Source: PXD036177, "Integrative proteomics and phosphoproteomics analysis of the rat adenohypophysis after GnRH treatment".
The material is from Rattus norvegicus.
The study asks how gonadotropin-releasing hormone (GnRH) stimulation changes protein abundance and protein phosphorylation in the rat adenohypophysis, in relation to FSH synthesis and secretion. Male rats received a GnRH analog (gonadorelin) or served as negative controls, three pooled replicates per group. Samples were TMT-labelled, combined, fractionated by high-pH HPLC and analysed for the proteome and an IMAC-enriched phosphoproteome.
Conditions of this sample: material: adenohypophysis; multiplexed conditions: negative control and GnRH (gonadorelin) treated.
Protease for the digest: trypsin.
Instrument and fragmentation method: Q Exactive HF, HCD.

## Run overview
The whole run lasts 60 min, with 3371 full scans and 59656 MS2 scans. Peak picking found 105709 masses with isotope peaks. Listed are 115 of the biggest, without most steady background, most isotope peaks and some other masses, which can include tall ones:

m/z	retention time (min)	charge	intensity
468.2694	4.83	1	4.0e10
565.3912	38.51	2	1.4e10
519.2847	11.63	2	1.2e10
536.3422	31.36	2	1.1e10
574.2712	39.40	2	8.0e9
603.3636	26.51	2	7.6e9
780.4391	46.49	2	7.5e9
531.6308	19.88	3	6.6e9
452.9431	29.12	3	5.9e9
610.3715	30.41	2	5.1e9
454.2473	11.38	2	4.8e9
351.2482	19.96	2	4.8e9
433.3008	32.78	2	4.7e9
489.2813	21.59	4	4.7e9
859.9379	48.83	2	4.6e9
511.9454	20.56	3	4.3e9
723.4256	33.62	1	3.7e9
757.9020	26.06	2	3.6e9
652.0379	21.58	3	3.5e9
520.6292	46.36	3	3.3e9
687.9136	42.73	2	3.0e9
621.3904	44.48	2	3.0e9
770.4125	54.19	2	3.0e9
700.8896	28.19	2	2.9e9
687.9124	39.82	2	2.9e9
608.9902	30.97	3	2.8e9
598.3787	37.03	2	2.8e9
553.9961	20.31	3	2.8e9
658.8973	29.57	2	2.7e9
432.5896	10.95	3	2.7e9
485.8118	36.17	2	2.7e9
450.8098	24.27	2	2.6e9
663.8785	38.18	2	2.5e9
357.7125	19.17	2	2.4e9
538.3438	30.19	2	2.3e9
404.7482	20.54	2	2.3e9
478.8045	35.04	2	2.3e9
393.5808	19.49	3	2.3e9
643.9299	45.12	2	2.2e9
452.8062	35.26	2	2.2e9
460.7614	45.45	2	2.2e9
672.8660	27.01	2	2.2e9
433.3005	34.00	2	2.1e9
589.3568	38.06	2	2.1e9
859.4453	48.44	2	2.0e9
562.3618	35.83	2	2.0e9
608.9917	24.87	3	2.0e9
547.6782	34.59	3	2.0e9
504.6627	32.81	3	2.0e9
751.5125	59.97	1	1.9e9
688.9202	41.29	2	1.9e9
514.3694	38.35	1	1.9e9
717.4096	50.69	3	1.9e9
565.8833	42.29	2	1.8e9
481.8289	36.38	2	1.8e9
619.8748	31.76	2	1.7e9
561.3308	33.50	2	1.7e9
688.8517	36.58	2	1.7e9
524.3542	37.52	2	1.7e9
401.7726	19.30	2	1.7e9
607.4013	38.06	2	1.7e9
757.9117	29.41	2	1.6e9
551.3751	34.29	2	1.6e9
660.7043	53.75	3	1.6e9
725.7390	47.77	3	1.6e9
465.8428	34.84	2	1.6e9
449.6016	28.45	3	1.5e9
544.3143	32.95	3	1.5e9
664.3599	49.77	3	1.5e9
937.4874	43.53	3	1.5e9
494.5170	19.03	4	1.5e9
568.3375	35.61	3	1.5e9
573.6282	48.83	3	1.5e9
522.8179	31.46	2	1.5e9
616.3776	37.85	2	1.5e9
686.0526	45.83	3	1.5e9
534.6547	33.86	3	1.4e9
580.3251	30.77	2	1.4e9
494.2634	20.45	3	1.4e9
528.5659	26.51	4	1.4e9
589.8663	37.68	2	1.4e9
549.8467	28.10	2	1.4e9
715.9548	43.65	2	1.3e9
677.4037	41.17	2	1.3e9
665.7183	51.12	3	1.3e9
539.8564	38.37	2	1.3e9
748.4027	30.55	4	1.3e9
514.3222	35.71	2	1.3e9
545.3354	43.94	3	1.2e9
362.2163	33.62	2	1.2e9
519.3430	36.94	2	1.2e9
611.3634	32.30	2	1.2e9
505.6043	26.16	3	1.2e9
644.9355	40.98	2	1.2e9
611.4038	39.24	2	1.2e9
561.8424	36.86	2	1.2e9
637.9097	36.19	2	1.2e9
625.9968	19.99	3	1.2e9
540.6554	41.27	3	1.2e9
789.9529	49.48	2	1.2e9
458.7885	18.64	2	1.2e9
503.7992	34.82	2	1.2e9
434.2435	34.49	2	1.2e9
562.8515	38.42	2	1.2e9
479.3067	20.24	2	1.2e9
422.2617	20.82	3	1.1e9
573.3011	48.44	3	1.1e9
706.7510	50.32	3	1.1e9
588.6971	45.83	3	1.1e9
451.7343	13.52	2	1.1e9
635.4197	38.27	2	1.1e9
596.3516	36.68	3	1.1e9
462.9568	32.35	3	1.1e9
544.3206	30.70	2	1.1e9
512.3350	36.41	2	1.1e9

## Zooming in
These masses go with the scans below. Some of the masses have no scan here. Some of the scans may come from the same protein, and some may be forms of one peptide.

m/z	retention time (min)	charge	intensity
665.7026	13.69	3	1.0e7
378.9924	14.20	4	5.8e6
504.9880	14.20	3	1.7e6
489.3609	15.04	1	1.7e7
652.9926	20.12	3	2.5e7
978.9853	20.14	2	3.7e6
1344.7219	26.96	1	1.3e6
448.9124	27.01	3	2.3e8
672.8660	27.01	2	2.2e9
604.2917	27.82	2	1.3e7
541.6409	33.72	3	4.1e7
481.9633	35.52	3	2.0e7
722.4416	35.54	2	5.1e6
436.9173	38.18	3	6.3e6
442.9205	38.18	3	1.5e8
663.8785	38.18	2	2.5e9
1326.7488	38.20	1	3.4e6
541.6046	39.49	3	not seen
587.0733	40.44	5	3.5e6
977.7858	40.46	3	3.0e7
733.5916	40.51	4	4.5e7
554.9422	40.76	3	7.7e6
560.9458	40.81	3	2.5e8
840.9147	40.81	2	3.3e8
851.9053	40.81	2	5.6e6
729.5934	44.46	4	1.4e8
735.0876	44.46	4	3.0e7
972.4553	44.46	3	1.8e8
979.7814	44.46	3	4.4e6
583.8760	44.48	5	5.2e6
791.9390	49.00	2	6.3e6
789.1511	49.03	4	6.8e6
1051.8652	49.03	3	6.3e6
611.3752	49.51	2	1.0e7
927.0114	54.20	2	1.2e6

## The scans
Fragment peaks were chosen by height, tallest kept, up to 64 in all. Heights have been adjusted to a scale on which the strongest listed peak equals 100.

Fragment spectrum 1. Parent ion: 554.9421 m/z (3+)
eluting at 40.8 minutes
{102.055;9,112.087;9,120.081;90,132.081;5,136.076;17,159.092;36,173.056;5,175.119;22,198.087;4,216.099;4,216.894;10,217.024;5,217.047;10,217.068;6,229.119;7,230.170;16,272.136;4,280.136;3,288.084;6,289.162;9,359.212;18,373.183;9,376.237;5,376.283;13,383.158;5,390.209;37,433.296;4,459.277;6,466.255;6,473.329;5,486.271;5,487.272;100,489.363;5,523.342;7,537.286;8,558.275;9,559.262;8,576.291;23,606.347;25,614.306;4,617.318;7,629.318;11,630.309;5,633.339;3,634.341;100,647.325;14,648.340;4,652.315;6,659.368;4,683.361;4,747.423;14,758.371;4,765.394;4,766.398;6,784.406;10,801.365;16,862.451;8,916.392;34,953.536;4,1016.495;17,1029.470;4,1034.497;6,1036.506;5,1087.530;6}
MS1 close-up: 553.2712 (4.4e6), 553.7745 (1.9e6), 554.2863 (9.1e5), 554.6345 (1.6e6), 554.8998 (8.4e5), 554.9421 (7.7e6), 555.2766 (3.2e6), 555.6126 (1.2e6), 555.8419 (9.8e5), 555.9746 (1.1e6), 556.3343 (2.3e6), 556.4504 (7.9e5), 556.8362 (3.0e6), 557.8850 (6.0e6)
Assigned peaks: 487.272 b2, 634.341 b3, 120.081 immonium F, 390.209 y3, 159.092 immonium W, 916.392 y8, 606.347 a3, 576.291 y4, 175.119 y1, 359.212 b1, 1016.495 b7, 801.365 y7, 230.170 tag ion, 647.325 y5, 747.423 b4, 629.318 y5-H2O, 558.275 y4-H2O, 112.087 immonium R-NH3, 102.055 immonium E, 289.162 y2, 373.183 y3-NH3, 559.262 y4-NH3, 862.451 b5, 229.119 internal LD, 617.318 b3-NH3, 1087.530 b8, 459.277 a2, 630.309 y5-NH3, 173.056 internal DG, 383.158 internal LDGD(-h2o), 216.099 internal TN, 1029.470 y9, 272.136 y2-NH3, 198.087 internal TN-H2O, 280.136 y4-NH3++
Best hit: (tmt)-EQFLDGD(-h2o)AWTNR 0.85
Protein: Calreticulin (Calr, P18418)

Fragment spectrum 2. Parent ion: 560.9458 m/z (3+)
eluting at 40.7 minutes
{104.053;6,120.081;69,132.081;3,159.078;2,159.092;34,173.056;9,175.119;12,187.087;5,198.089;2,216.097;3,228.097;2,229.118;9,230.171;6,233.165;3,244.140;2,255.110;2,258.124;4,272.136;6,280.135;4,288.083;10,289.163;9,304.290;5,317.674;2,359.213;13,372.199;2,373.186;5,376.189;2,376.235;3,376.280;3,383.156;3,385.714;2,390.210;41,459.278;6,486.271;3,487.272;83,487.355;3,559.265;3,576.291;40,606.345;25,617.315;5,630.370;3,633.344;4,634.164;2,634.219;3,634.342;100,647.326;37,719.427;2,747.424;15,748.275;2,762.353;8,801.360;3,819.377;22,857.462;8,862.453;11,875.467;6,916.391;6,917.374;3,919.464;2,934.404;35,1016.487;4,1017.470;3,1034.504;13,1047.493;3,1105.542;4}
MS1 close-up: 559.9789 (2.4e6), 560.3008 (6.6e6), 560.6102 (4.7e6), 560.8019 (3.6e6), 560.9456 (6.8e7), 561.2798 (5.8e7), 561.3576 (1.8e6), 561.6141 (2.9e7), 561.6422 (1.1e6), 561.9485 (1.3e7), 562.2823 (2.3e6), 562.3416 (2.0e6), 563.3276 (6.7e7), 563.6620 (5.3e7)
Against scan 1, the neutral mass is about 18.01 Da heavier. The peaks in common include scan 1's b3, b4, b5, y1, y2, y3, y4 and y5. Moved by the same mass: scan 1's b7 to 1034.504, b8 to 1105.542, y7 to 819.377, y8 to 934.404, y9 to 1047.493.
Assigned peaks: 634.342 b3, 487.272 b2, 120.081 immonium F, 390.210 y3, 576.291 y4, 647.326 y5, 934.404 y8, 159.092 immonium W, 606.345 a3, 819.377 y7, 747.424 b4, 1034.504 b7, 359.213 b1, 175.119 y1, 862.453 b5, 288.083 internal DGD, 229.118 internal LD, 289.163 y2, 173.056 internal DG, 762.353 y6, 230.171 tag ion, 916.391 y8-H2O, 459.278 a2, 272.136 y2-NH3, 373.186 y3-NH3, 617.315 b3-NH3, 280.135 y4-NH3++, 1105.542 b8, 1016.487 b7-H2O, 258.124 internal AW, 216.097 internal TN, 917.374 y8-NH3, 559.265 y4-NH3, 1017.470 b7-NH3, 801.360 y7-H2O, 1047.493 y9, 719.427 a4, 372.199 y3-H2O, 198.089 internal TN-H2O, 376.189 internal FLD
Best hit: (tmt)-EQFLDGDAWTNR 0.99
Protein: Calreticulin (Calr, P18418)

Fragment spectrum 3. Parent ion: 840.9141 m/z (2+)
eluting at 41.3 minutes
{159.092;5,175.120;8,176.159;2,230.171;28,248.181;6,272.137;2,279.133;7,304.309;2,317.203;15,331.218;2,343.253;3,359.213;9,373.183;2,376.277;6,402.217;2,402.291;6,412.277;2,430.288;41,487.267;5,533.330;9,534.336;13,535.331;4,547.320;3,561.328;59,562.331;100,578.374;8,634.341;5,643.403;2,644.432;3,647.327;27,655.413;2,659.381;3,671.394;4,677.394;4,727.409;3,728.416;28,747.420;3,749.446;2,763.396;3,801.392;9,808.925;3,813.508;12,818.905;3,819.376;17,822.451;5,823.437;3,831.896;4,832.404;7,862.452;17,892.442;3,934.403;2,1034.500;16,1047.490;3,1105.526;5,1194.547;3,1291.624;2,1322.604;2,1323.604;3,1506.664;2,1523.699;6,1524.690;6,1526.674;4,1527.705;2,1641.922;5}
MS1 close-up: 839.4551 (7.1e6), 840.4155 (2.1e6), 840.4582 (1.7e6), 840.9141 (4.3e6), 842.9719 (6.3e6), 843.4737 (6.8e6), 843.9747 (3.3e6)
Same neutral mass as scan 2, in a different charge state. Shared peaks include scan 2's b5, b7, b8, y1, y5, y7, y8 and y9.
Assigned peaks: 230.171 tag ion, 647.327 y5, 862.452 b5, 819.376 y7, 1034.500 b7, 359.213 b1, 175.120 y1, 832.404 precursor-NH3++, 634.341 b3, 487.267 b2, 1105.526 b8, 159.092 immonium W, 831.896 precursor-H2O++, 1194.547 y10, 747.420 b4, 1323.604 y11 isotope, 1047.490 y9, 373.183 y3-NH3, 1291.624 b9, 934.403 y8, 1322.604 y11, 331.218 a1, 272.137 y2-NH3
Best hit: (tmt)-EQFLDGDAWTNR 0.99
Protein: Calreticulin (Calr, P18418)

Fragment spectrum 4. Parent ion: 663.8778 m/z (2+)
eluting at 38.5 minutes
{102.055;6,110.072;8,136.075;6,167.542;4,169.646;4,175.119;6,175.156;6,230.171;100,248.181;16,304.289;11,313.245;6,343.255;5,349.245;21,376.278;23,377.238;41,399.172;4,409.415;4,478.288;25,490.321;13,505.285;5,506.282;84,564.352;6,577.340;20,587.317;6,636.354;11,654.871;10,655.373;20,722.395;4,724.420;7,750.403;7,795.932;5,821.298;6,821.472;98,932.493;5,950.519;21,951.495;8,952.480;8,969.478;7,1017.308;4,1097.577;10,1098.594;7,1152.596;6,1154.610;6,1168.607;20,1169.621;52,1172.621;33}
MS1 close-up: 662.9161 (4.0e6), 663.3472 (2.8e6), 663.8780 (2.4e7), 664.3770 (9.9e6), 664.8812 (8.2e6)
Assigned peaks: 230.171 tag ion, 821.472 y5, 506.282 b2, 377.238 b1, 478.288 a2, 376.278 y1, 349.245 a1, 950.519 y6, 655.373 precursor-NH3++, 490.321 y2, 654.871 precursor-H2O++, 724.420 y4, 750.403 b4, 102.055 immonium E, 932.493 y6-H2O
Best hit: (tmt)-FEPFSNK(tmt) 0.99
Protein: Calreticulin (Calr, P18418)

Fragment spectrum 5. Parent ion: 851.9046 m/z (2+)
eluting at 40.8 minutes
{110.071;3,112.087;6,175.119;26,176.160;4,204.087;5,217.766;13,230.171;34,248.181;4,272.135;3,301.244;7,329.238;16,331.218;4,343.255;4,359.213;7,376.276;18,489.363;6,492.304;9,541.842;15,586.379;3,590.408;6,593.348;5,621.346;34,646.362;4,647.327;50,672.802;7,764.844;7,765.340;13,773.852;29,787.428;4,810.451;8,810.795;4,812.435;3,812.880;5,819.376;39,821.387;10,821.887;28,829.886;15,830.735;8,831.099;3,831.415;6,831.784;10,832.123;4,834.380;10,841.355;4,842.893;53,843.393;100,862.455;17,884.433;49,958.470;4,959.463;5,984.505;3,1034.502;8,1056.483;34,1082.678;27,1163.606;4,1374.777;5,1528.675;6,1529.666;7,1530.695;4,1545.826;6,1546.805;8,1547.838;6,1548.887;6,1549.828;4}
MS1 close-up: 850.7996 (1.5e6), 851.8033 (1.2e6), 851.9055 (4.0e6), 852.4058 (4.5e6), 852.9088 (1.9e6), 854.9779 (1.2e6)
Assigned peaks: none
Best hit: unknown

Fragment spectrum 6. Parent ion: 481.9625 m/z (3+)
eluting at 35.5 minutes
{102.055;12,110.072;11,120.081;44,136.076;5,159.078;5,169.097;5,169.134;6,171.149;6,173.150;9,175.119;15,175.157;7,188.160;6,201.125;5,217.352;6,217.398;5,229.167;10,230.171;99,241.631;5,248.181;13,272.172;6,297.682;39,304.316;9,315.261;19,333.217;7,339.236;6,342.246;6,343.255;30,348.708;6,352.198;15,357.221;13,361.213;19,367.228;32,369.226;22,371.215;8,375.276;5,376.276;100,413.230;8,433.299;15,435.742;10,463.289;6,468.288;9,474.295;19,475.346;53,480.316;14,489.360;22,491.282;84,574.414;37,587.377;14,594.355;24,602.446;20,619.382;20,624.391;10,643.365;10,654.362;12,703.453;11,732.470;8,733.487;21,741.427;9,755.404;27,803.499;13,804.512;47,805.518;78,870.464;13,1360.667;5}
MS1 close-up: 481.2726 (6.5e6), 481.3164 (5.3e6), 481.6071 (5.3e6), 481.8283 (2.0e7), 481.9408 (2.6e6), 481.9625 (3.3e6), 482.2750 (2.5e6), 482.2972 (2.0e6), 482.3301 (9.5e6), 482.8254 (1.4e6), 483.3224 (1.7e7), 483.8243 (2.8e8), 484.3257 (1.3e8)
Assigned peaks: 376.276 y1, 230.171 tag ion, 475.346 y2, 120.081 immonium F, 297.682 b3++, 574.414 y3, 367.228 b1, 594.355 b3, 480.316 b2, 870.464 b5, 102.055 immonium E, 110.072 immonium H, 703.453 y4, 435.742 b5++, 741.427 b4, 371.215 b4++, 339.236 a1
Best hit: (tmt)-HINFEVVK(tmt) 0.99
Protein: Protein pelota homolog (Pelo, Q5XIP1)

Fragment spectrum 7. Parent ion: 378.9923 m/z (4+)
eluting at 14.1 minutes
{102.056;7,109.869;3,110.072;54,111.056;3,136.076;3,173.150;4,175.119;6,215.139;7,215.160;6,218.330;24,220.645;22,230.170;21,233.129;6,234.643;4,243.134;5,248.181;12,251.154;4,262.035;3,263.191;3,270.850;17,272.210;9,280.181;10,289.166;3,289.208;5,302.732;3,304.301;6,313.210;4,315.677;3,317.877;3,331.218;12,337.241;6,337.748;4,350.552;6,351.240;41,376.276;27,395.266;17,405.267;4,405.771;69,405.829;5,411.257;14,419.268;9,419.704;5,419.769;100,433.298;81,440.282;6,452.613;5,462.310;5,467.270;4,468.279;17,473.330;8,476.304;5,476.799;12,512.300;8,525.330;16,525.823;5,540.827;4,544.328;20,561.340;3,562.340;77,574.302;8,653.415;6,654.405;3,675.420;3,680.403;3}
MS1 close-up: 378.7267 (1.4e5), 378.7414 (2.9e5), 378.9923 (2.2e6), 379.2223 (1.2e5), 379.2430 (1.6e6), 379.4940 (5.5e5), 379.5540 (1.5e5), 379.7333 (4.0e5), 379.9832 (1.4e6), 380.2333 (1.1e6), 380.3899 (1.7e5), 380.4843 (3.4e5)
Assigned peaks: 419.769 b3++, 433.298 y2, 562.340 y3, 110.072 immonium H, 351.240 b2++, 376.276 y1, 230.170 tag ion, 544.328 y3-H2O, 411.257 b3-NH3++, 280.181 b3+++, 102.056 immonium E, 215.139 internal LE-CO, 243.134 internal LE, 540.827 b5++, 317.877 b4+++, 675.420 y4
Best hit: (tmt)-K(tmt)NHLEGK(tmt) 0.98
Protein: Bifunctional phosphoribosylaminoimidazole carboxylase/phosphoribosylaminoimidazole succinocarboxamide synthetase (Paics, P51583)

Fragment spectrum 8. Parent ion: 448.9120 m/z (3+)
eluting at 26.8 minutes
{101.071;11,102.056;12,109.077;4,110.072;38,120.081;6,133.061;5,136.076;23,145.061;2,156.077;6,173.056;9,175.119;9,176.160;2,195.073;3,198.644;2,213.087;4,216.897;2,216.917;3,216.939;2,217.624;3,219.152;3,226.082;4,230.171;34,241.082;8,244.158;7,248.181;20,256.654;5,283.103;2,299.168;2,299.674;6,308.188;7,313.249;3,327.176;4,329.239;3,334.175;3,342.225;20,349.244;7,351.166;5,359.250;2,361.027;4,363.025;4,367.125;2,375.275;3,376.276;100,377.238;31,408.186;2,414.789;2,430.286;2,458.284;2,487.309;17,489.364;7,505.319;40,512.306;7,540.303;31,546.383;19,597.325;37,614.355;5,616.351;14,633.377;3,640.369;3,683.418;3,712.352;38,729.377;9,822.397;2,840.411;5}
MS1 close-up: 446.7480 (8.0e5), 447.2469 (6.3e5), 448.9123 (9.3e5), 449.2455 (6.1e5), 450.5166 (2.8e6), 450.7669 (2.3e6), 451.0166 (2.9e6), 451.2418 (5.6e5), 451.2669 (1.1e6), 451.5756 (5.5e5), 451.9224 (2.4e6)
Assigned peaks: 376.276 y1, 505.319 y2, 712.352 b4, 597.325 b3, 230.171 tag ion, 540.303 b2, 377.238 b1, 136.076 immonium Y, 487.309 y2-H2O, 616.351 y3-NH3, 102.056 immonium E, 101.071 immonium Q, 173.056 internal GD, 349.244 a1, 308.188 y3-H2O++, 512.306 a2, 244.158 y2-H2O++, 120.081 immonium F, 840.411 b5, 633.377 y3, 822.397 b5-H2O, 145.061 internal GD-CO, 359.250 y1-NH3
Best hit: (tmt)-FYGDQEK(tmt) 0.99
Protein: Calreticulin (Calr, P18418)

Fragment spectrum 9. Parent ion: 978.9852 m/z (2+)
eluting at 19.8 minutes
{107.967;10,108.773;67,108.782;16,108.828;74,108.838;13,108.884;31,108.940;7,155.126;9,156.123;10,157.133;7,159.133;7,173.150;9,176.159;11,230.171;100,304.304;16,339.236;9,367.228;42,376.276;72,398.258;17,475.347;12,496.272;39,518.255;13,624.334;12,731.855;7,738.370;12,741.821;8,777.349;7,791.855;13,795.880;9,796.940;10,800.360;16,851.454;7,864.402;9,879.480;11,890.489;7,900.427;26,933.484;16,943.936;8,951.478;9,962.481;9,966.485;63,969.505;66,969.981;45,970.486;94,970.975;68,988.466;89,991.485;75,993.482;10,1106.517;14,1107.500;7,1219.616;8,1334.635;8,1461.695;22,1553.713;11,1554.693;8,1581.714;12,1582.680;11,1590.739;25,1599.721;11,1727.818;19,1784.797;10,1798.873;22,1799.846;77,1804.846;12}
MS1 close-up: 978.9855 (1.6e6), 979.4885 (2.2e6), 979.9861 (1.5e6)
Assigned peaks: 230.171 tag ion, 970.486 precursor-NH3++, 988.466 b6, 376.276 y1, 969.505 y7, 969.981 precursor-H2O++, 367.228 b1, 496.272 b2, 1590.739 y12, 1461.695 y11, 1106.517 y8, 475.347 y2, 624.334 b3, 1581.714 b12, 738.370 b4, 339.236 a1, 795.880 y12++, 1219.616 y9, 741.821 b11++, 851.454 b5
Best hit: (tmt)-HEQNIDC(cam)GGGYVK(tmt) plus a sodium ion in place of a proton (+21.982 Da), site not determined 0.90
Protein: Calreticulin (Calr, P18418)

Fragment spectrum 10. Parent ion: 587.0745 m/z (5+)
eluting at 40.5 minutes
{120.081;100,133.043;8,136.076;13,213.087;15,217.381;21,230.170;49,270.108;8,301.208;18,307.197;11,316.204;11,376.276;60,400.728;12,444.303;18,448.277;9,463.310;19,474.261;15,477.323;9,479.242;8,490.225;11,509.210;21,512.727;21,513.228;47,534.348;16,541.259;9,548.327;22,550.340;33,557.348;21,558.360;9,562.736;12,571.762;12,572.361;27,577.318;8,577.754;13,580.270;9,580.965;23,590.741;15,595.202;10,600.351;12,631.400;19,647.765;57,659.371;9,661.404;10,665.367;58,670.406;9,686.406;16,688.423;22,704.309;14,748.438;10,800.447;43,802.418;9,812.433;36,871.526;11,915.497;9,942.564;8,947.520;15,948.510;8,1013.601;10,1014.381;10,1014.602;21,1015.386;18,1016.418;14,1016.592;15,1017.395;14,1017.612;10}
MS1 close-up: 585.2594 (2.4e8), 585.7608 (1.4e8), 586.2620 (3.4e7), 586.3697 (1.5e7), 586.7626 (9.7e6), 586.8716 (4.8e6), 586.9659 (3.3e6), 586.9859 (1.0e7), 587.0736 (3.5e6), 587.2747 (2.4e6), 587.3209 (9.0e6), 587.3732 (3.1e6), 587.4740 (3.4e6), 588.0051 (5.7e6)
Assigned peaks: 120.081 immonium F, 376.276 y1, 647.765 b9++, 230.170 tag ion, 688.423 y5, 509.210 b7++, 631.400 y4, 534.348 y3, 590.741 b8++, 704.309 b10++, 136.076 immonium Y, 316.204 y4++, 307.197 y4-H2O++, 670.406 y5-H2O, 477.323 y2, 133.043 immonium C(cam), 270.108 internal GPD
Best hit: (tmt)-DM(ox)HGDSEYNIM(ox)FGPDIC(cam)GPGTK(tmt) 0.90
Protein: Calreticulin (Calr, P18418)

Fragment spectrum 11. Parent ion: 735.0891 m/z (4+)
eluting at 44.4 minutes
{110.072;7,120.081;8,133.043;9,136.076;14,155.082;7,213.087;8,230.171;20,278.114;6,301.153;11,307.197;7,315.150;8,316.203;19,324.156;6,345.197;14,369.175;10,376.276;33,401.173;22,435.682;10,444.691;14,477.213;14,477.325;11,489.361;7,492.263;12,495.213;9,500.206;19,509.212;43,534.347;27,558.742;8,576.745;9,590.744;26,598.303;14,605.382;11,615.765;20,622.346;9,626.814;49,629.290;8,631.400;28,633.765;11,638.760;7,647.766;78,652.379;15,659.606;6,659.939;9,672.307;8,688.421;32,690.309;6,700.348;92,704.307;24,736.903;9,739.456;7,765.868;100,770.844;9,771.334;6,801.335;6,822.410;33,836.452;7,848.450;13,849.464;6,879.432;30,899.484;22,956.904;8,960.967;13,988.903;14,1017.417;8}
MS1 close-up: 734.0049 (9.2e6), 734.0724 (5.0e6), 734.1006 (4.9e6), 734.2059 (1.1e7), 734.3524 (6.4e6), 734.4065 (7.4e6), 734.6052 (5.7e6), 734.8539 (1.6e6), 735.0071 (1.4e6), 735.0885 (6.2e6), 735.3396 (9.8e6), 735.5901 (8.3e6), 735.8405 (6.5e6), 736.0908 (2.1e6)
Against scan 10, the neutral mass is about 5.99 Da heavier. Shared peaks include scan 10's b9++, b10++, y1, y2, y3, y4, y4++ and y5.
Assigned peaks: 765.868 y12++, 700.348 y11++, 647.766 b9++, 626.814 y10++, 509.212 b7++, 376.276 y1, 822.410 y13++, 688.421 y5, 879.432 y14++, 631.400 y4, 534.347 y3, 590.744 b8++, 704.307 b10++, 401.173 b5++, 230.171 tag ion, 316.203 y4++, 500.206 b7-H2O++, 598.303 y9++, 988.903 b15++, 345.197 b1, 444.691 b6++, 136.076 immonium Y, 848.450 y6, 960.967 y15++, 477.325 y2, 435.682 b6-H2O++, 133.043 immonium C(cam), 629.290 b3, 120.081 immonium F, 315.150 b3++, 1017.417 b7, 155.082 internal GP, 638.760 b9-H2O++, 110.072 immonium H, 307.197 y4-H2O++, 278.114 internal YN, 801.335 b5
Best hit: (tmt)-DM(ox)HGDSEYNIMFGPDIC(cam)GPGTK(tmt) plus a sodium ion in place of a proton (+21.982 Da), site not determined 0.85
Protein: Calreticulin (Calr, P18418)

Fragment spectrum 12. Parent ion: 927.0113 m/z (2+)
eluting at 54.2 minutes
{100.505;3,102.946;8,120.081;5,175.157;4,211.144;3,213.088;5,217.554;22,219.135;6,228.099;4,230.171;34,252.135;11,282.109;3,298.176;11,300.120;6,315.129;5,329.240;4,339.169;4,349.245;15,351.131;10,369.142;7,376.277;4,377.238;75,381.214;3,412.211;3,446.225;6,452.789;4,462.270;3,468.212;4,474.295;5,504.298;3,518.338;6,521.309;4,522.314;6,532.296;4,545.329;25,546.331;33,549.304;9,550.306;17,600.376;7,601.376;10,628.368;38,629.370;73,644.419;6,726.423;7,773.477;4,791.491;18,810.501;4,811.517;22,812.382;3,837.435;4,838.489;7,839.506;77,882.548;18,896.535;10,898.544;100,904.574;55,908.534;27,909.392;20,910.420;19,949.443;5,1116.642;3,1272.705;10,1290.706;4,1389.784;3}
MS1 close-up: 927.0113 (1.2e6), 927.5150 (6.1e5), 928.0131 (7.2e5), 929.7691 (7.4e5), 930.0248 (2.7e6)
Assigned peaks: 904.574 b6, 230.171 tag ion, 791.491 b5, 1272.705 b10-H2O, 219.135 y2, 644.419 b4, 446.225 y5-H2O, 120.081 immonium F, 949.443 y10, 1290.706 b10, 773.477 b5-H2O, 329.240 b1, 1116.642 b8, 1389.784 b11
Best hit: (tmt)-VLTTFLPDSSVSGTSL 0.90
Protein: FRY microtubule binding protein (Fry, A0A096MKB4)

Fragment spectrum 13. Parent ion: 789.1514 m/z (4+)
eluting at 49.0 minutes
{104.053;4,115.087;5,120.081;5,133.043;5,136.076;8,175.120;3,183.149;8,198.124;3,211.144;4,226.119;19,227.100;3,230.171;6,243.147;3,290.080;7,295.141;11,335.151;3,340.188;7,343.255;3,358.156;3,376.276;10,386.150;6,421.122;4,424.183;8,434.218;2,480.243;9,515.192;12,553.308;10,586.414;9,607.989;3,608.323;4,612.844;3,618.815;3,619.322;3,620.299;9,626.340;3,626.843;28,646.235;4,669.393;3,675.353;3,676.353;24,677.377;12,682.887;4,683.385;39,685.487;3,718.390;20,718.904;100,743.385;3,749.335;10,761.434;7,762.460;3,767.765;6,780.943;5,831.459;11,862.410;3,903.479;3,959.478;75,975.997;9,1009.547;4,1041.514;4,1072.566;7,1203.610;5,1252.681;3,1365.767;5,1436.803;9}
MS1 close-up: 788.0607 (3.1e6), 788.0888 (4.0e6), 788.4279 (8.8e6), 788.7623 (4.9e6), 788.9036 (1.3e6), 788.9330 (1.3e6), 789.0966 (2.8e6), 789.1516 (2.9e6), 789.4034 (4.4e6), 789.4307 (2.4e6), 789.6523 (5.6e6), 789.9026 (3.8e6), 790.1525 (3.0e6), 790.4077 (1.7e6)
Assigned peaks: 718.904 b9++, 959.478 y7, 683.385 b8++, 626.843 b7++, 226.119 internal PQ, 515.192 internal PQC(cam)E, 831.459 b11++, 553.308 b6++, 749.335 y5, 620.299 y4, 480.243 y7++, 1436.803 b9, 975.997 b13++, 183.149 internal IP-CO, 290.080 internal C(cam)E, 1072.566 y8, 340.188 internal PIE, 386.150 internal PQC(cam), 230.171 tag ion, 1203.610 y9, 120.081 immonium F, 133.043 immonium C(cam), 1365.767 b8, 1041.514 b14++, 104.053 immonium M, 211.144 internal IP, 646.235 internal PQC(cam)EM, 421.122 internal C(cam)EM, 1252.681 b7, 175.120 y1, 335.151 y2, 198.124 internal PQ-CO, 434.218 y3
Best hit: (tmt)-K(tmt)C(cam)GETAFIAPQC(cam)EMIPIEWVC(cam)R 0.99
Protein: Bifunctional phosphoribosylaminoimidazole carboxylase/phosphoribosylaminoimidazole succinocarboxamide synthetase (Paics, P51583)

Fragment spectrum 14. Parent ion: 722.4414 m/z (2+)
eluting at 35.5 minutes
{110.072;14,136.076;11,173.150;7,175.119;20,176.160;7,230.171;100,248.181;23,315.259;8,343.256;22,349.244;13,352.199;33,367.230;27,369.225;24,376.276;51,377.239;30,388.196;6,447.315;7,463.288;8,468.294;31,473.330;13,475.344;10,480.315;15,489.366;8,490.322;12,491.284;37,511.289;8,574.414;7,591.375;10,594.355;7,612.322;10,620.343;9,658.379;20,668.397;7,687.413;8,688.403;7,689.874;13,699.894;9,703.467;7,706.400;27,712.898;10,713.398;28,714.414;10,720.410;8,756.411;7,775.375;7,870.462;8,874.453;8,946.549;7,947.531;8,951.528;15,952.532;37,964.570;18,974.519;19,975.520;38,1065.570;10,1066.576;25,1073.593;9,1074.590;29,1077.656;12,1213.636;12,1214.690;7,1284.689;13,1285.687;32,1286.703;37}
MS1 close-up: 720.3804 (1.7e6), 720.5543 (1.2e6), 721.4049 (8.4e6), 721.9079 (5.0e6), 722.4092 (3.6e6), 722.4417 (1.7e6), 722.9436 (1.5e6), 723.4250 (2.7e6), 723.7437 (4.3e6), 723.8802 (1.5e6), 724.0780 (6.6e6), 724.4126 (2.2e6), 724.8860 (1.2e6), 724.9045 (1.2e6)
The same neutral mass as scan 6, at another charge and at about the same time. Recurring here: that scan's b1, b2, b3, b5, y1, y2 and y3.
Assigned peaks: 230.171 tag ion, 376.276 y1, 367.230 b1, 964.570 y6, 480.315 b2, 951.528 b6-H2O, 110.072 immonium H, 1077.656 y7, 475.344 y2, 870.462 b5, 947.531 y6-NH3, 594.355 b3, 574.414 y3, 946.549 y6-H2O
Best hit: (tmt)-HINFEVVK(tmt) 0.99
Protein: Protein pelota homolog (Pelo, Q5XIP1)
Looks chimeric with: (tmt)-FNPVTGEVPPR (2+), giving 175.119 y1, 369.225 y3, 468.294 y4, 491.284 b2, 974.519 b7, 1065.570 y10

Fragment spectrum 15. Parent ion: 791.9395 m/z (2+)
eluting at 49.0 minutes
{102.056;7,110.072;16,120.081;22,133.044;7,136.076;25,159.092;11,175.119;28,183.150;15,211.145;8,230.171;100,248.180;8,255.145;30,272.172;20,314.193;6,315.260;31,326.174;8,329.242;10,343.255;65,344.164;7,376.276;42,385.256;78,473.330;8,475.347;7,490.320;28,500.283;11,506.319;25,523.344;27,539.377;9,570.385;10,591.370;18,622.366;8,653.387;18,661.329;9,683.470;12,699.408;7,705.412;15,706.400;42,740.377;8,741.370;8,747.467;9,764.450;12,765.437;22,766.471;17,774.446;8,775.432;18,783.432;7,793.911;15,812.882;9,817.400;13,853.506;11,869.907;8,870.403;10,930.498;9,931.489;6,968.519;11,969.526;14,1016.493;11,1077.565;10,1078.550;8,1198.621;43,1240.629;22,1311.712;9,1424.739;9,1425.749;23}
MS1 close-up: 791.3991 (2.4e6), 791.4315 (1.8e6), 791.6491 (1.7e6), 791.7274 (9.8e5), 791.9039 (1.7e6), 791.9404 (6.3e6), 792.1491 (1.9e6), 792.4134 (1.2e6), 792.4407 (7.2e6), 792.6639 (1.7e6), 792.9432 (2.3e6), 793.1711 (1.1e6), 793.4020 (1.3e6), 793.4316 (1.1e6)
Assigned peaks: 230.171 tag ion, 385.256 y3, 343.255 b1, 1198.621 b8, 315.260 a1, 255.145 y2-NH3, 175.119 y1, 136.076 immonium Y, 506.319 b2, 120.081 immonium F, 1240.629 y10, 272.172 y2, 653.387 b3, 766.471 b4, 183.150 internal LP-CO, 817.400 y7, 853.506 b5, 500.283 y4, 1077.565 y9, 930.498 y8, 1311.712 b9, 211.145 internal LP, 326.174 internal DLP, 783.432 precursor-NH3++, 102.056 immonium E
Best hit: (tmt)-LYFLSTEDLPR 0.99
Protein: A-type potassium channel modulatory protein DPP6 (Dpp6, P46101)

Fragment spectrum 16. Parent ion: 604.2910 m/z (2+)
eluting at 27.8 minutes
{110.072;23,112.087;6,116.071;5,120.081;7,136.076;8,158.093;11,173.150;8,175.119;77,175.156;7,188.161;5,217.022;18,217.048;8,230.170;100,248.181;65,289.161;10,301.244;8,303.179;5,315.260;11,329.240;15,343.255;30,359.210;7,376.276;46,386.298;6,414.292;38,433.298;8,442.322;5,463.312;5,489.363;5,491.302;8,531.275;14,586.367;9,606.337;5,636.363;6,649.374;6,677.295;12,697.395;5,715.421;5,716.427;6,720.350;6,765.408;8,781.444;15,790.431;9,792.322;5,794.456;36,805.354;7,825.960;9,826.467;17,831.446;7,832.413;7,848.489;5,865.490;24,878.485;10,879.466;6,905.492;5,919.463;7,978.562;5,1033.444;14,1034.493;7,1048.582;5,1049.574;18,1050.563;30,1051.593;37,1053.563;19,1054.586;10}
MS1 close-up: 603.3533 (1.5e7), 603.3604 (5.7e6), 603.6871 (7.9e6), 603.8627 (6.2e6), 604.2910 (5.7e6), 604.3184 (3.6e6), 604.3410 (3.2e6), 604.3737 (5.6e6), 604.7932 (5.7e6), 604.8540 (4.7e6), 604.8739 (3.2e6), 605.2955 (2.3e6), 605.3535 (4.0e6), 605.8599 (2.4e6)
Assigned peaks: 230.170 tag ion, 175.119 y1, 1033.444 b6, 531.275 b2, 677.295 y5, 158.093 y1-NH3, 805.354 b4, 112.087 immonium R-NH3, 792.322 y6
Best hit: (tmt)-WDC(cam)NLDR 0.90
Protein: P2X purinoceptor 4 (P2rx4, P51577)

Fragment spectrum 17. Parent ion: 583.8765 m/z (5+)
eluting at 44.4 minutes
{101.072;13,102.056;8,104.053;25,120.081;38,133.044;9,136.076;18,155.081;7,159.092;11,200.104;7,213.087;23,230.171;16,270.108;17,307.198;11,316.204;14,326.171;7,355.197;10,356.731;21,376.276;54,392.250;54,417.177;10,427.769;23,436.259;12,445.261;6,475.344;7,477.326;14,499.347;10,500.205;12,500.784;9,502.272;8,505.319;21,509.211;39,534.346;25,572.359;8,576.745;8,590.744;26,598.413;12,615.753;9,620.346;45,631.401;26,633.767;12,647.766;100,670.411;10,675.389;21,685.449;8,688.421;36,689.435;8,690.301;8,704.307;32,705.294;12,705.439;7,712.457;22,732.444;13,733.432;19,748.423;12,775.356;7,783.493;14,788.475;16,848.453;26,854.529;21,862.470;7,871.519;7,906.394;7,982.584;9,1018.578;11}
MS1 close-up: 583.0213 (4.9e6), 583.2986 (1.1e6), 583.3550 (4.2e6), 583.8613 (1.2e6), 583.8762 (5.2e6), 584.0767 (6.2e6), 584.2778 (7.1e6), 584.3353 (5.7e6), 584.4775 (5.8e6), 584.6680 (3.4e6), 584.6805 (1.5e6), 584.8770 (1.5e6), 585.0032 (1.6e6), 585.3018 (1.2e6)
Compared with scan 10, this peptide measures about 15.99 Da lighter. Recurring here: that scan's b9++, b10++, y1, y2, y3, y4, y4++ and y5.
Assigned peaks: 647.766 b9++, 376.276 y1, 509.211 b7++, 120.081 immonium F, 688.421 y5, 704.307 b10++, 631.401 y4, 590.744 b8++, 848.453 y6, 534.346 y3, 104.053 immonium M, 213.087 internal PD, 136.076 immonium Y, 270.108 internal GPD, 230.171 tag ion, 477.326 y2, 316.204 y4++, 500.205 b7-H2O++, 307.198 y4-H2O++, 670.411 y5-H2O, 417.177 internal FGPD, 133.044 immonium C(cam), 102.056 immonium E, 155.081 internal GP, 326.171 internal PDI
Best hit: (tmt)-DM(ox)HGDSEYNIMFGPDIC(cam)GPGTK(tmt) 0.90
Protein: Calreticulin (Calr, P18418)
Looks chimeric with: (tmt)-SLSGTLTELDEK(tmt) (3+), giving 505.319 y2, 620.346 y3, 675.389 b5, 733.432 y4, 788.475 b6, 862.470 y5

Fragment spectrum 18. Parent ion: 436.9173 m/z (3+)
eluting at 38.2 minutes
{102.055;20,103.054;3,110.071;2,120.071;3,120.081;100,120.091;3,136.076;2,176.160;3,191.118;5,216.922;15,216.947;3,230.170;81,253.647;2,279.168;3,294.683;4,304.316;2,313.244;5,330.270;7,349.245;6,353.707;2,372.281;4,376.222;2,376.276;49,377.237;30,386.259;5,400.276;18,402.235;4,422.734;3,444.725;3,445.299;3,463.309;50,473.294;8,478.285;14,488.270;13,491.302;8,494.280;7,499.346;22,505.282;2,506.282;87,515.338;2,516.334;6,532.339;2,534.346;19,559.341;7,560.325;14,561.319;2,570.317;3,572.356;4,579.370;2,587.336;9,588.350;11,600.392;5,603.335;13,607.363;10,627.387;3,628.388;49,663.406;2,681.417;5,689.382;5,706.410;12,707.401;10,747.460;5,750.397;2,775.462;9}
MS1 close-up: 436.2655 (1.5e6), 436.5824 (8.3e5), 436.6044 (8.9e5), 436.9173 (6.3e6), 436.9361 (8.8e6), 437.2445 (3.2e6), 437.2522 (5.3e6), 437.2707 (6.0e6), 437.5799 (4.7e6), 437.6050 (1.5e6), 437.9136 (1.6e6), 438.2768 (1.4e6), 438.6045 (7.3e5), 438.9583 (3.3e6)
Relative to scan 4, the neutral mass is about 18.01 Da lighter. The peaks in common include scan 4's b1, b2, b4 and y1. Moved by the same mass: that scan's y4 to 706.410.
Assigned peaks: 120.081 immonium F, 506.282 b2, 230.170 tag ion, 376.276 y1, 377.237 b1, 102.055 immonium E, 478.285 a2, 603.335 b3, 488.270 b2-H2O, 706.410 y4, 473.294 y2-NH3, 559.341 y3, 349.245 a1, 689.382 y4-NH3, 402.235 y5++, 750.397 b4, 353.707 y4++
Best hit: (tmt)-FEPFS(-h2o)NK(tmt) 0.90
Protein: Calreticulin (Calr, P18418)

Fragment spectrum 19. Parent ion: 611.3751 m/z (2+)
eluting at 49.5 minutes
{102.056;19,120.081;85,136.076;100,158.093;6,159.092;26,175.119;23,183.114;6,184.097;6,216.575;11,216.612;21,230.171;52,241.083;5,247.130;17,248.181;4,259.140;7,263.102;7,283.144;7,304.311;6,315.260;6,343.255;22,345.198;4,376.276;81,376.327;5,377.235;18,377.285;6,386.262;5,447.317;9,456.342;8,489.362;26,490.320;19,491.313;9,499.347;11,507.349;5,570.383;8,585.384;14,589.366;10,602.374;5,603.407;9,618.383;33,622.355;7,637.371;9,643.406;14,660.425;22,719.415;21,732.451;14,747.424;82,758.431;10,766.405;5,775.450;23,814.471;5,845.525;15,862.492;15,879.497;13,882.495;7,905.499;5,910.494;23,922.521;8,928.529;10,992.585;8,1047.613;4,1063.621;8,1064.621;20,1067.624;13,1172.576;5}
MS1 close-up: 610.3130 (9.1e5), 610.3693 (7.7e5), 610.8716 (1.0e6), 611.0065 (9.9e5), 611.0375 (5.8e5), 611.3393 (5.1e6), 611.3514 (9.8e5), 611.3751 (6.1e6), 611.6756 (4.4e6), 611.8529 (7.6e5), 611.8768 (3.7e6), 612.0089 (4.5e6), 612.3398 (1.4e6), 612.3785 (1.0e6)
Assigned peaks: 120.081 immonium F, 230.171 tag ion, 175.119 y1, 343.255 b1, 102.056 immonium E, 845.525 b5, 732.451 b4, 585.384 b3, 879.497 y7, 637.371 y5, 456.342 b2, 259.140 y2-NH3, 315.260 a1, 158.093 y1-NH3, 766.405 y6, 602.374 precursor-H2O++, 1047.613 b7
Best hit: (tmt)-LIEFLTTR 0.99
Protein: FRY microtubule binding protein (Fry, A0A096MKB4)
Looks chimeric with: (tmt)-FLQEYFDGNLK(tmt) (3+), giving 376.276 y1, 489.362 y2, 490.320 b2, 603.407 y3, 618.383 b3, 660.425 y4, 747.424 b4, 775.450 y5, 910.494 b5, 922.521 y6

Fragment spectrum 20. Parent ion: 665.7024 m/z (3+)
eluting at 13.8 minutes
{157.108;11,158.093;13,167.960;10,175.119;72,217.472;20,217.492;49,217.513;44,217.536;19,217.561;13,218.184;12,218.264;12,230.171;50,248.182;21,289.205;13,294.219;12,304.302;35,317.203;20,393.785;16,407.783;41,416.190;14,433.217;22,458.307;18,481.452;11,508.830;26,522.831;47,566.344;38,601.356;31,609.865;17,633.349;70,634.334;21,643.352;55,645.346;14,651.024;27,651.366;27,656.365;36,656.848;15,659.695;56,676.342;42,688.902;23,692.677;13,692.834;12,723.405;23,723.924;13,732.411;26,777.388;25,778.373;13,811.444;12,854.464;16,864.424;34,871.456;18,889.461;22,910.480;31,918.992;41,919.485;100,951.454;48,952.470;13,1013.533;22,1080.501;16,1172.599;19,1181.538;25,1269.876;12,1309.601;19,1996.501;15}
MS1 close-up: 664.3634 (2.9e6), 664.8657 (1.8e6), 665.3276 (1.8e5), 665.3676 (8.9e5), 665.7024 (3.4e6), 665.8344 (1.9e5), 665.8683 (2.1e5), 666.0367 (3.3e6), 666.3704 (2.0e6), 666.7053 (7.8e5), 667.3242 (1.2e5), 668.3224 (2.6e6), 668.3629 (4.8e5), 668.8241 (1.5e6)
Assigned peaks: 175.119 y1, 659.695 precursor-H2O+++, 230.171 tag ion, 951.454 y10, 522.831 b5++, 676.342 y7, 407.783 b3++, 566.344 b6++, 864.424 y9, 732.411 b10++, 1181.538 y12, 777.388 y8, 723.405 b10-H2O++, 688.902 b9++, 433.217 y4, 1309.601 y13, 458.307 b4++, 609.865 b7++, 1080.501 y11, 416.190 y4-NH3, 158.093 y1-NH3, 294.219 b1++, 157.108 y1-H2O
Best hit: (tmt)-K(tmt)VQTESSTGSVGSNR 0.99
Protein: Protein pelota homolog (Pelo, Q5XIP1)

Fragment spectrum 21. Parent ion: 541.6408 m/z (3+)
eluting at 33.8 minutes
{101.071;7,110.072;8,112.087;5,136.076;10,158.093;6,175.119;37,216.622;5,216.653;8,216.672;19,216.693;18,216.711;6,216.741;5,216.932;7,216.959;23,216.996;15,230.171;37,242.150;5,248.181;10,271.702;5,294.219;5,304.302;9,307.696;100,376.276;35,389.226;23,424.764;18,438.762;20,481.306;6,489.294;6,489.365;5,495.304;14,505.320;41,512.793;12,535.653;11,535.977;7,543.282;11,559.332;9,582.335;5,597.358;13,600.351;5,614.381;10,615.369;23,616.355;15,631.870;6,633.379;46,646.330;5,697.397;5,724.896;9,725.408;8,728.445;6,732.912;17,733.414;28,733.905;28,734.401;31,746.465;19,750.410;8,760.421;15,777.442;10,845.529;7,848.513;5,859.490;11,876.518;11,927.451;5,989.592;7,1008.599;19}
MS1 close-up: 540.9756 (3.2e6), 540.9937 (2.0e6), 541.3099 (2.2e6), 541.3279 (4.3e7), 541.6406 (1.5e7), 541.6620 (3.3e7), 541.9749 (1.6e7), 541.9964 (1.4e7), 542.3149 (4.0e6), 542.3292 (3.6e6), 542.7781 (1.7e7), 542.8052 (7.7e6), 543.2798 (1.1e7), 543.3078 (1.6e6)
Assigned peaks: 175.119 y1, 230.171 tag ion, 724.896 b8++, 489.294 b4++, 631.870 b6++, 158.093 y1-NH3, 582.335 b5++, 294.219 b1++, 646.330 y5, 112.087 immonium R-NH3
Best hit: (tmt)-K(tmt)NFEWVADR 0.60
Protein: Bifunctional phosphoribosylaminoimidazole carboxylase/phosphoribosylaminoimidazole succinocarboxamide synthetase (Paics, P51583), if the peptide is right

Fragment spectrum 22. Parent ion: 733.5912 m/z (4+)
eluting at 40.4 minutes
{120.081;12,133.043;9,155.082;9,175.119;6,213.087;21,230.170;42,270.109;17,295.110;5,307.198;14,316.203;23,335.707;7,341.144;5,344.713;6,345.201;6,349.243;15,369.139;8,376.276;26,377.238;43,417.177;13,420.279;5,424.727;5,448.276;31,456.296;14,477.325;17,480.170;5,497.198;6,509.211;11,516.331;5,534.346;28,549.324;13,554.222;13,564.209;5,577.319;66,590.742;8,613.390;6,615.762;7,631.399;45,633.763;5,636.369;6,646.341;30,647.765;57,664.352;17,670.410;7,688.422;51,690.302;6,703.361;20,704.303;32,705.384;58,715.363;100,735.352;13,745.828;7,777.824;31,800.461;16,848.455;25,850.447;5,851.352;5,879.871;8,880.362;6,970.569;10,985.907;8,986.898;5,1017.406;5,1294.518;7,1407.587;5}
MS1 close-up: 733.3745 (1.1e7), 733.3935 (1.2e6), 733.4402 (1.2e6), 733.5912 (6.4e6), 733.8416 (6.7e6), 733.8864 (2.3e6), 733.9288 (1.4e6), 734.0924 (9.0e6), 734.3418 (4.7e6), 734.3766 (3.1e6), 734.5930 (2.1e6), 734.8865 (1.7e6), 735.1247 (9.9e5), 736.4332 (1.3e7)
The same neutral mass as scan 10, in a different charge state and at about the same time. The peaks in common include that scan's b9++, b10++, y1, y2, y3, y4, y4++ and y5.
Assigned peaks: 647.765 b9++, 688.422 y5, 631.399 y4, 230.170 tag ion, 704.303 b10++, 777.824 b11++, 534.346 y3, 376.276 y1, 848.455 y6, 316.203 y4++, 213.087 internal PD, 270.109 internal GPD, 477.325 y2, 307.198 y4-H2O++, 417.177 internal FGPD, 120.081 immonium F, 509.211 b7++, 155.082 internal GP, 133.043 immonium C(cam), 590.742 b8++, 879.871 b13++, 985.907 b15++, 1294.518 b9, 335.707 y5-H2O++, 670.410 y5-H2O, 613.390 y4-H2O, 344.713 y5++, 345.201 b1, 1407.587 b10, 1017.406 b7, 851.352 b12++, 424.727 y6++, 516.331 y3-H2O, 295.110 internal M(ox)F
Best hit: (tmt)-DM(ox)HGDSEYNIM(ox)FGPDIC(cam)GPGTK(tmt) 0.99
Protein: Calreticulin (Calr, P18418)

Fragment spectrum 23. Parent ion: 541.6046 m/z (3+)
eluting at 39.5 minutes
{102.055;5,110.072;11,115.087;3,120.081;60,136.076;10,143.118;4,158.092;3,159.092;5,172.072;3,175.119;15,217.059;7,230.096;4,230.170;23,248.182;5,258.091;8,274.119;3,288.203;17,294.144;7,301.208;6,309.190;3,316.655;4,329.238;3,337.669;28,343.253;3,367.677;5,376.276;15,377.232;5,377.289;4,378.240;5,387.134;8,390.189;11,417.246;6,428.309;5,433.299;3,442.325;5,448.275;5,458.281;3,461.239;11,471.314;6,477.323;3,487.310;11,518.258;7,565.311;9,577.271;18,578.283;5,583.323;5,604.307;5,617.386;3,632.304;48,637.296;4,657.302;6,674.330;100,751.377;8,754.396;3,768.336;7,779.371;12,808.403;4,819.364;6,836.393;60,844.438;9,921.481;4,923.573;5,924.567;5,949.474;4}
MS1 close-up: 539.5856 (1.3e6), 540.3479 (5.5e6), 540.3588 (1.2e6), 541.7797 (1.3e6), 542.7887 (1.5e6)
Assigned peaks: 674.330 y5, 120.081 immonium F, 836.393 b6, 632.304 b4, 337.669 y5++, 230.170 tag ion, 288.203 y2, 175.119 y1, 779.371 b5, 461.239 b2, 844.438 y7, 387.134 internal PC(cam)E, 258.091 internal PC(cam), 751.377 a5, 518.258 b3, 417.246 y3, 657.302 y5-NH3, 819.364 b6-NH3, 301.208 b1, 604.307 a4, 102.055 immonium E, 921.481 a7, 949.474 b7, 230.096 internal PC(cam)-CO, 808.403 a6, 172.072 internal GN, 158.092 y1-NH3
Best hit: (tmt)-AC(cam)GNFGIPC(cam)ELR 0.99
Protein: Bifunctional phosphoribosylaminoimidazole carboxylase/phosphoribosylaminoimidazole succinocarboxamide synthetase (Paics, P51583)

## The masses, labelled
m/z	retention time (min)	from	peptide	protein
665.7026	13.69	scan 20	(tmt)-K(tmt)VQTESSTGSVGSNR	Pelo
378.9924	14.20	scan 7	(tmt)-K(tmt)NHLEGK(tmt)	Paics
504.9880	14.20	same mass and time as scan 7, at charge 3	(tmt)-K(tmt)NHLEGK(tmt)	Paics
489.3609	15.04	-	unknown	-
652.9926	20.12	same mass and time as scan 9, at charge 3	(tmt)-HEQNIDC(cam)GGGYVK(tmt) with a sodium ion in place of a proton (+21.982 Da) (unlocalised)	Calr
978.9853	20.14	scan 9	(tmt)-HEQNIDC(cam)GGGYVK(tmt), carrying a sodium ion in place of a proton (+21.982 Da) at an undetermined site	Calr
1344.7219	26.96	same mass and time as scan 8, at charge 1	(tmt)-FYGDQEK(tmt)	Calr
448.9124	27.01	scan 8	(tmt)-FYGDQEK(tmt)	Calr
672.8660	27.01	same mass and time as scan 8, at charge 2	(tmt)-FYGDQEK(tmt)	Calr
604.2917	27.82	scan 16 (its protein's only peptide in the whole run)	(tmt)-WDC(cam)NLDR	P2rx4 (rests on one peptide)
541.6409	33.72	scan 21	(tmt)-K(tmt)NFEWVADR (uncertain)	Paics, if the peptide is right
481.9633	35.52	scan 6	(tmt)-HINFEVVK(tmt)	Pelo
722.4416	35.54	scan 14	(tmt)-HINFEVVK(tmt)	Pelo
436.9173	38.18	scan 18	(tmt)-FEPFS(-h2o)NK(tmt)	Calr
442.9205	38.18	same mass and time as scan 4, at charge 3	(tmt)-FEPFSNK(tmt)	Calr
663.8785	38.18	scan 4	(tmt)-FEPFSNK(tmt)	Calr
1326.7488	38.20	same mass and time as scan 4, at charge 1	(tmt)-FEPFSNK(tmt)	Calr
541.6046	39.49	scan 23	(tmt)-AC(cam)GNFGIPC(cam)ELR	Paics
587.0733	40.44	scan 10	(tmt)-DM(ox)HGDSEYNIM(ox)FGPDIC(cam)GPGTK(tmt)	Calr
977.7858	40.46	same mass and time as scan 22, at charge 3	(tmt)-DM(ox)HGDSEYNIM(ox)FGPDIC(cam)GPGTK(tmt)	Calr
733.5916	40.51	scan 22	(tmt)-DM(ox)HGDSEYNIM(ox)FGPDIC(cam)GPGTK(tmt)	Calr
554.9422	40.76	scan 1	(tmt)-EQFLDGD(-h2o)AWTNR	Calr
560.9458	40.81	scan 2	(tmt)-EQFLDGDAWTNR	Calr
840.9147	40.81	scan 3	(tmt)-EQFLDGDAWTNR	Calr
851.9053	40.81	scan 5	unknown	-
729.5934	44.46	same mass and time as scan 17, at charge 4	(tmt)-DM(ox)HGDSEYNIMFGPDIC(cam)GPGTK(tmt)	Calr
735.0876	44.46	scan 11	(tmt)-DM(ox)HGDSEYNIMFGPDIC(cam)GPGTK(tmt), carrying a sodium ion in place of a proton (+21.982 Da) at an undetermined site	Calr
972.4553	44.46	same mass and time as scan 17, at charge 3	(tmt)-DM(ox)HGDSEYNIMFGPDIC(cam)GPGTK(tmt)	Calr
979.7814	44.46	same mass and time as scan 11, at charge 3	(tmt)-DM(ox)HGDSEYNIMFGPDIC(cam)GPGTK(tmt) with a sodium ion in place of a proton (+21.982 Da); the site is not settled	Calr
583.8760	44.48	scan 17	(tmt)-DM(ox)HGDSEYNIMFGPDIC(cam)GPGTK(tmt)	Calr
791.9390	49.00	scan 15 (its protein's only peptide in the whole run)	(tmt)-LYFLSTEDLPR	Dpp6 (rests on one peptide)
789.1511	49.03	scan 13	(tmt)-K(tmt)C(cam)GETAFIAPQC(cam)EMIPIEWVC(cam)R	Paics
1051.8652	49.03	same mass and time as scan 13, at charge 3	(tmt)-K(tmt)C(cam)GETAFIAPQC(cam)EMIPIEWVC(cam)R	Paics
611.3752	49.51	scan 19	(tmt)-LIEFLTTR	Fry
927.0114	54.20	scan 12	(tmt)-VLTTFLPDSSVSGTSL	Fry

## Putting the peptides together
- Scans 1, 2, 3, 4, 8, 9, 10, 11, 17, 18 and 22: 5 peptides of Calreticulin (Calr, P18418). These scans cover residues 25-36, 56-62, 81-87, 99-111 and 121-142 of its 416 residues.
- Scans 6, 14 and 20: 2 peptides of Protein pelota homolog (Pelo, Q5XIP1). These scans cover residues 46-60 and 196-203 of its 385 residues.
- Scans 7, 13 and 23: 3 peptides of Bifunctional phosphoribosylaminoimidazole carboxylase/phosphoribosylaminoimidazole succinocarboxamide synthetase (Paics, P51583). These scans cover residues 47-53, 80-101 and 287-298 of its 425 residues. Scan 21 may belong here too.
- Scans 12 and 19: 2 peptides of FRY microtubule binding protein (Fry, A0A096MKB4). These scans cover residues 1839-1846 and 3041-3056 of its 3056 residues.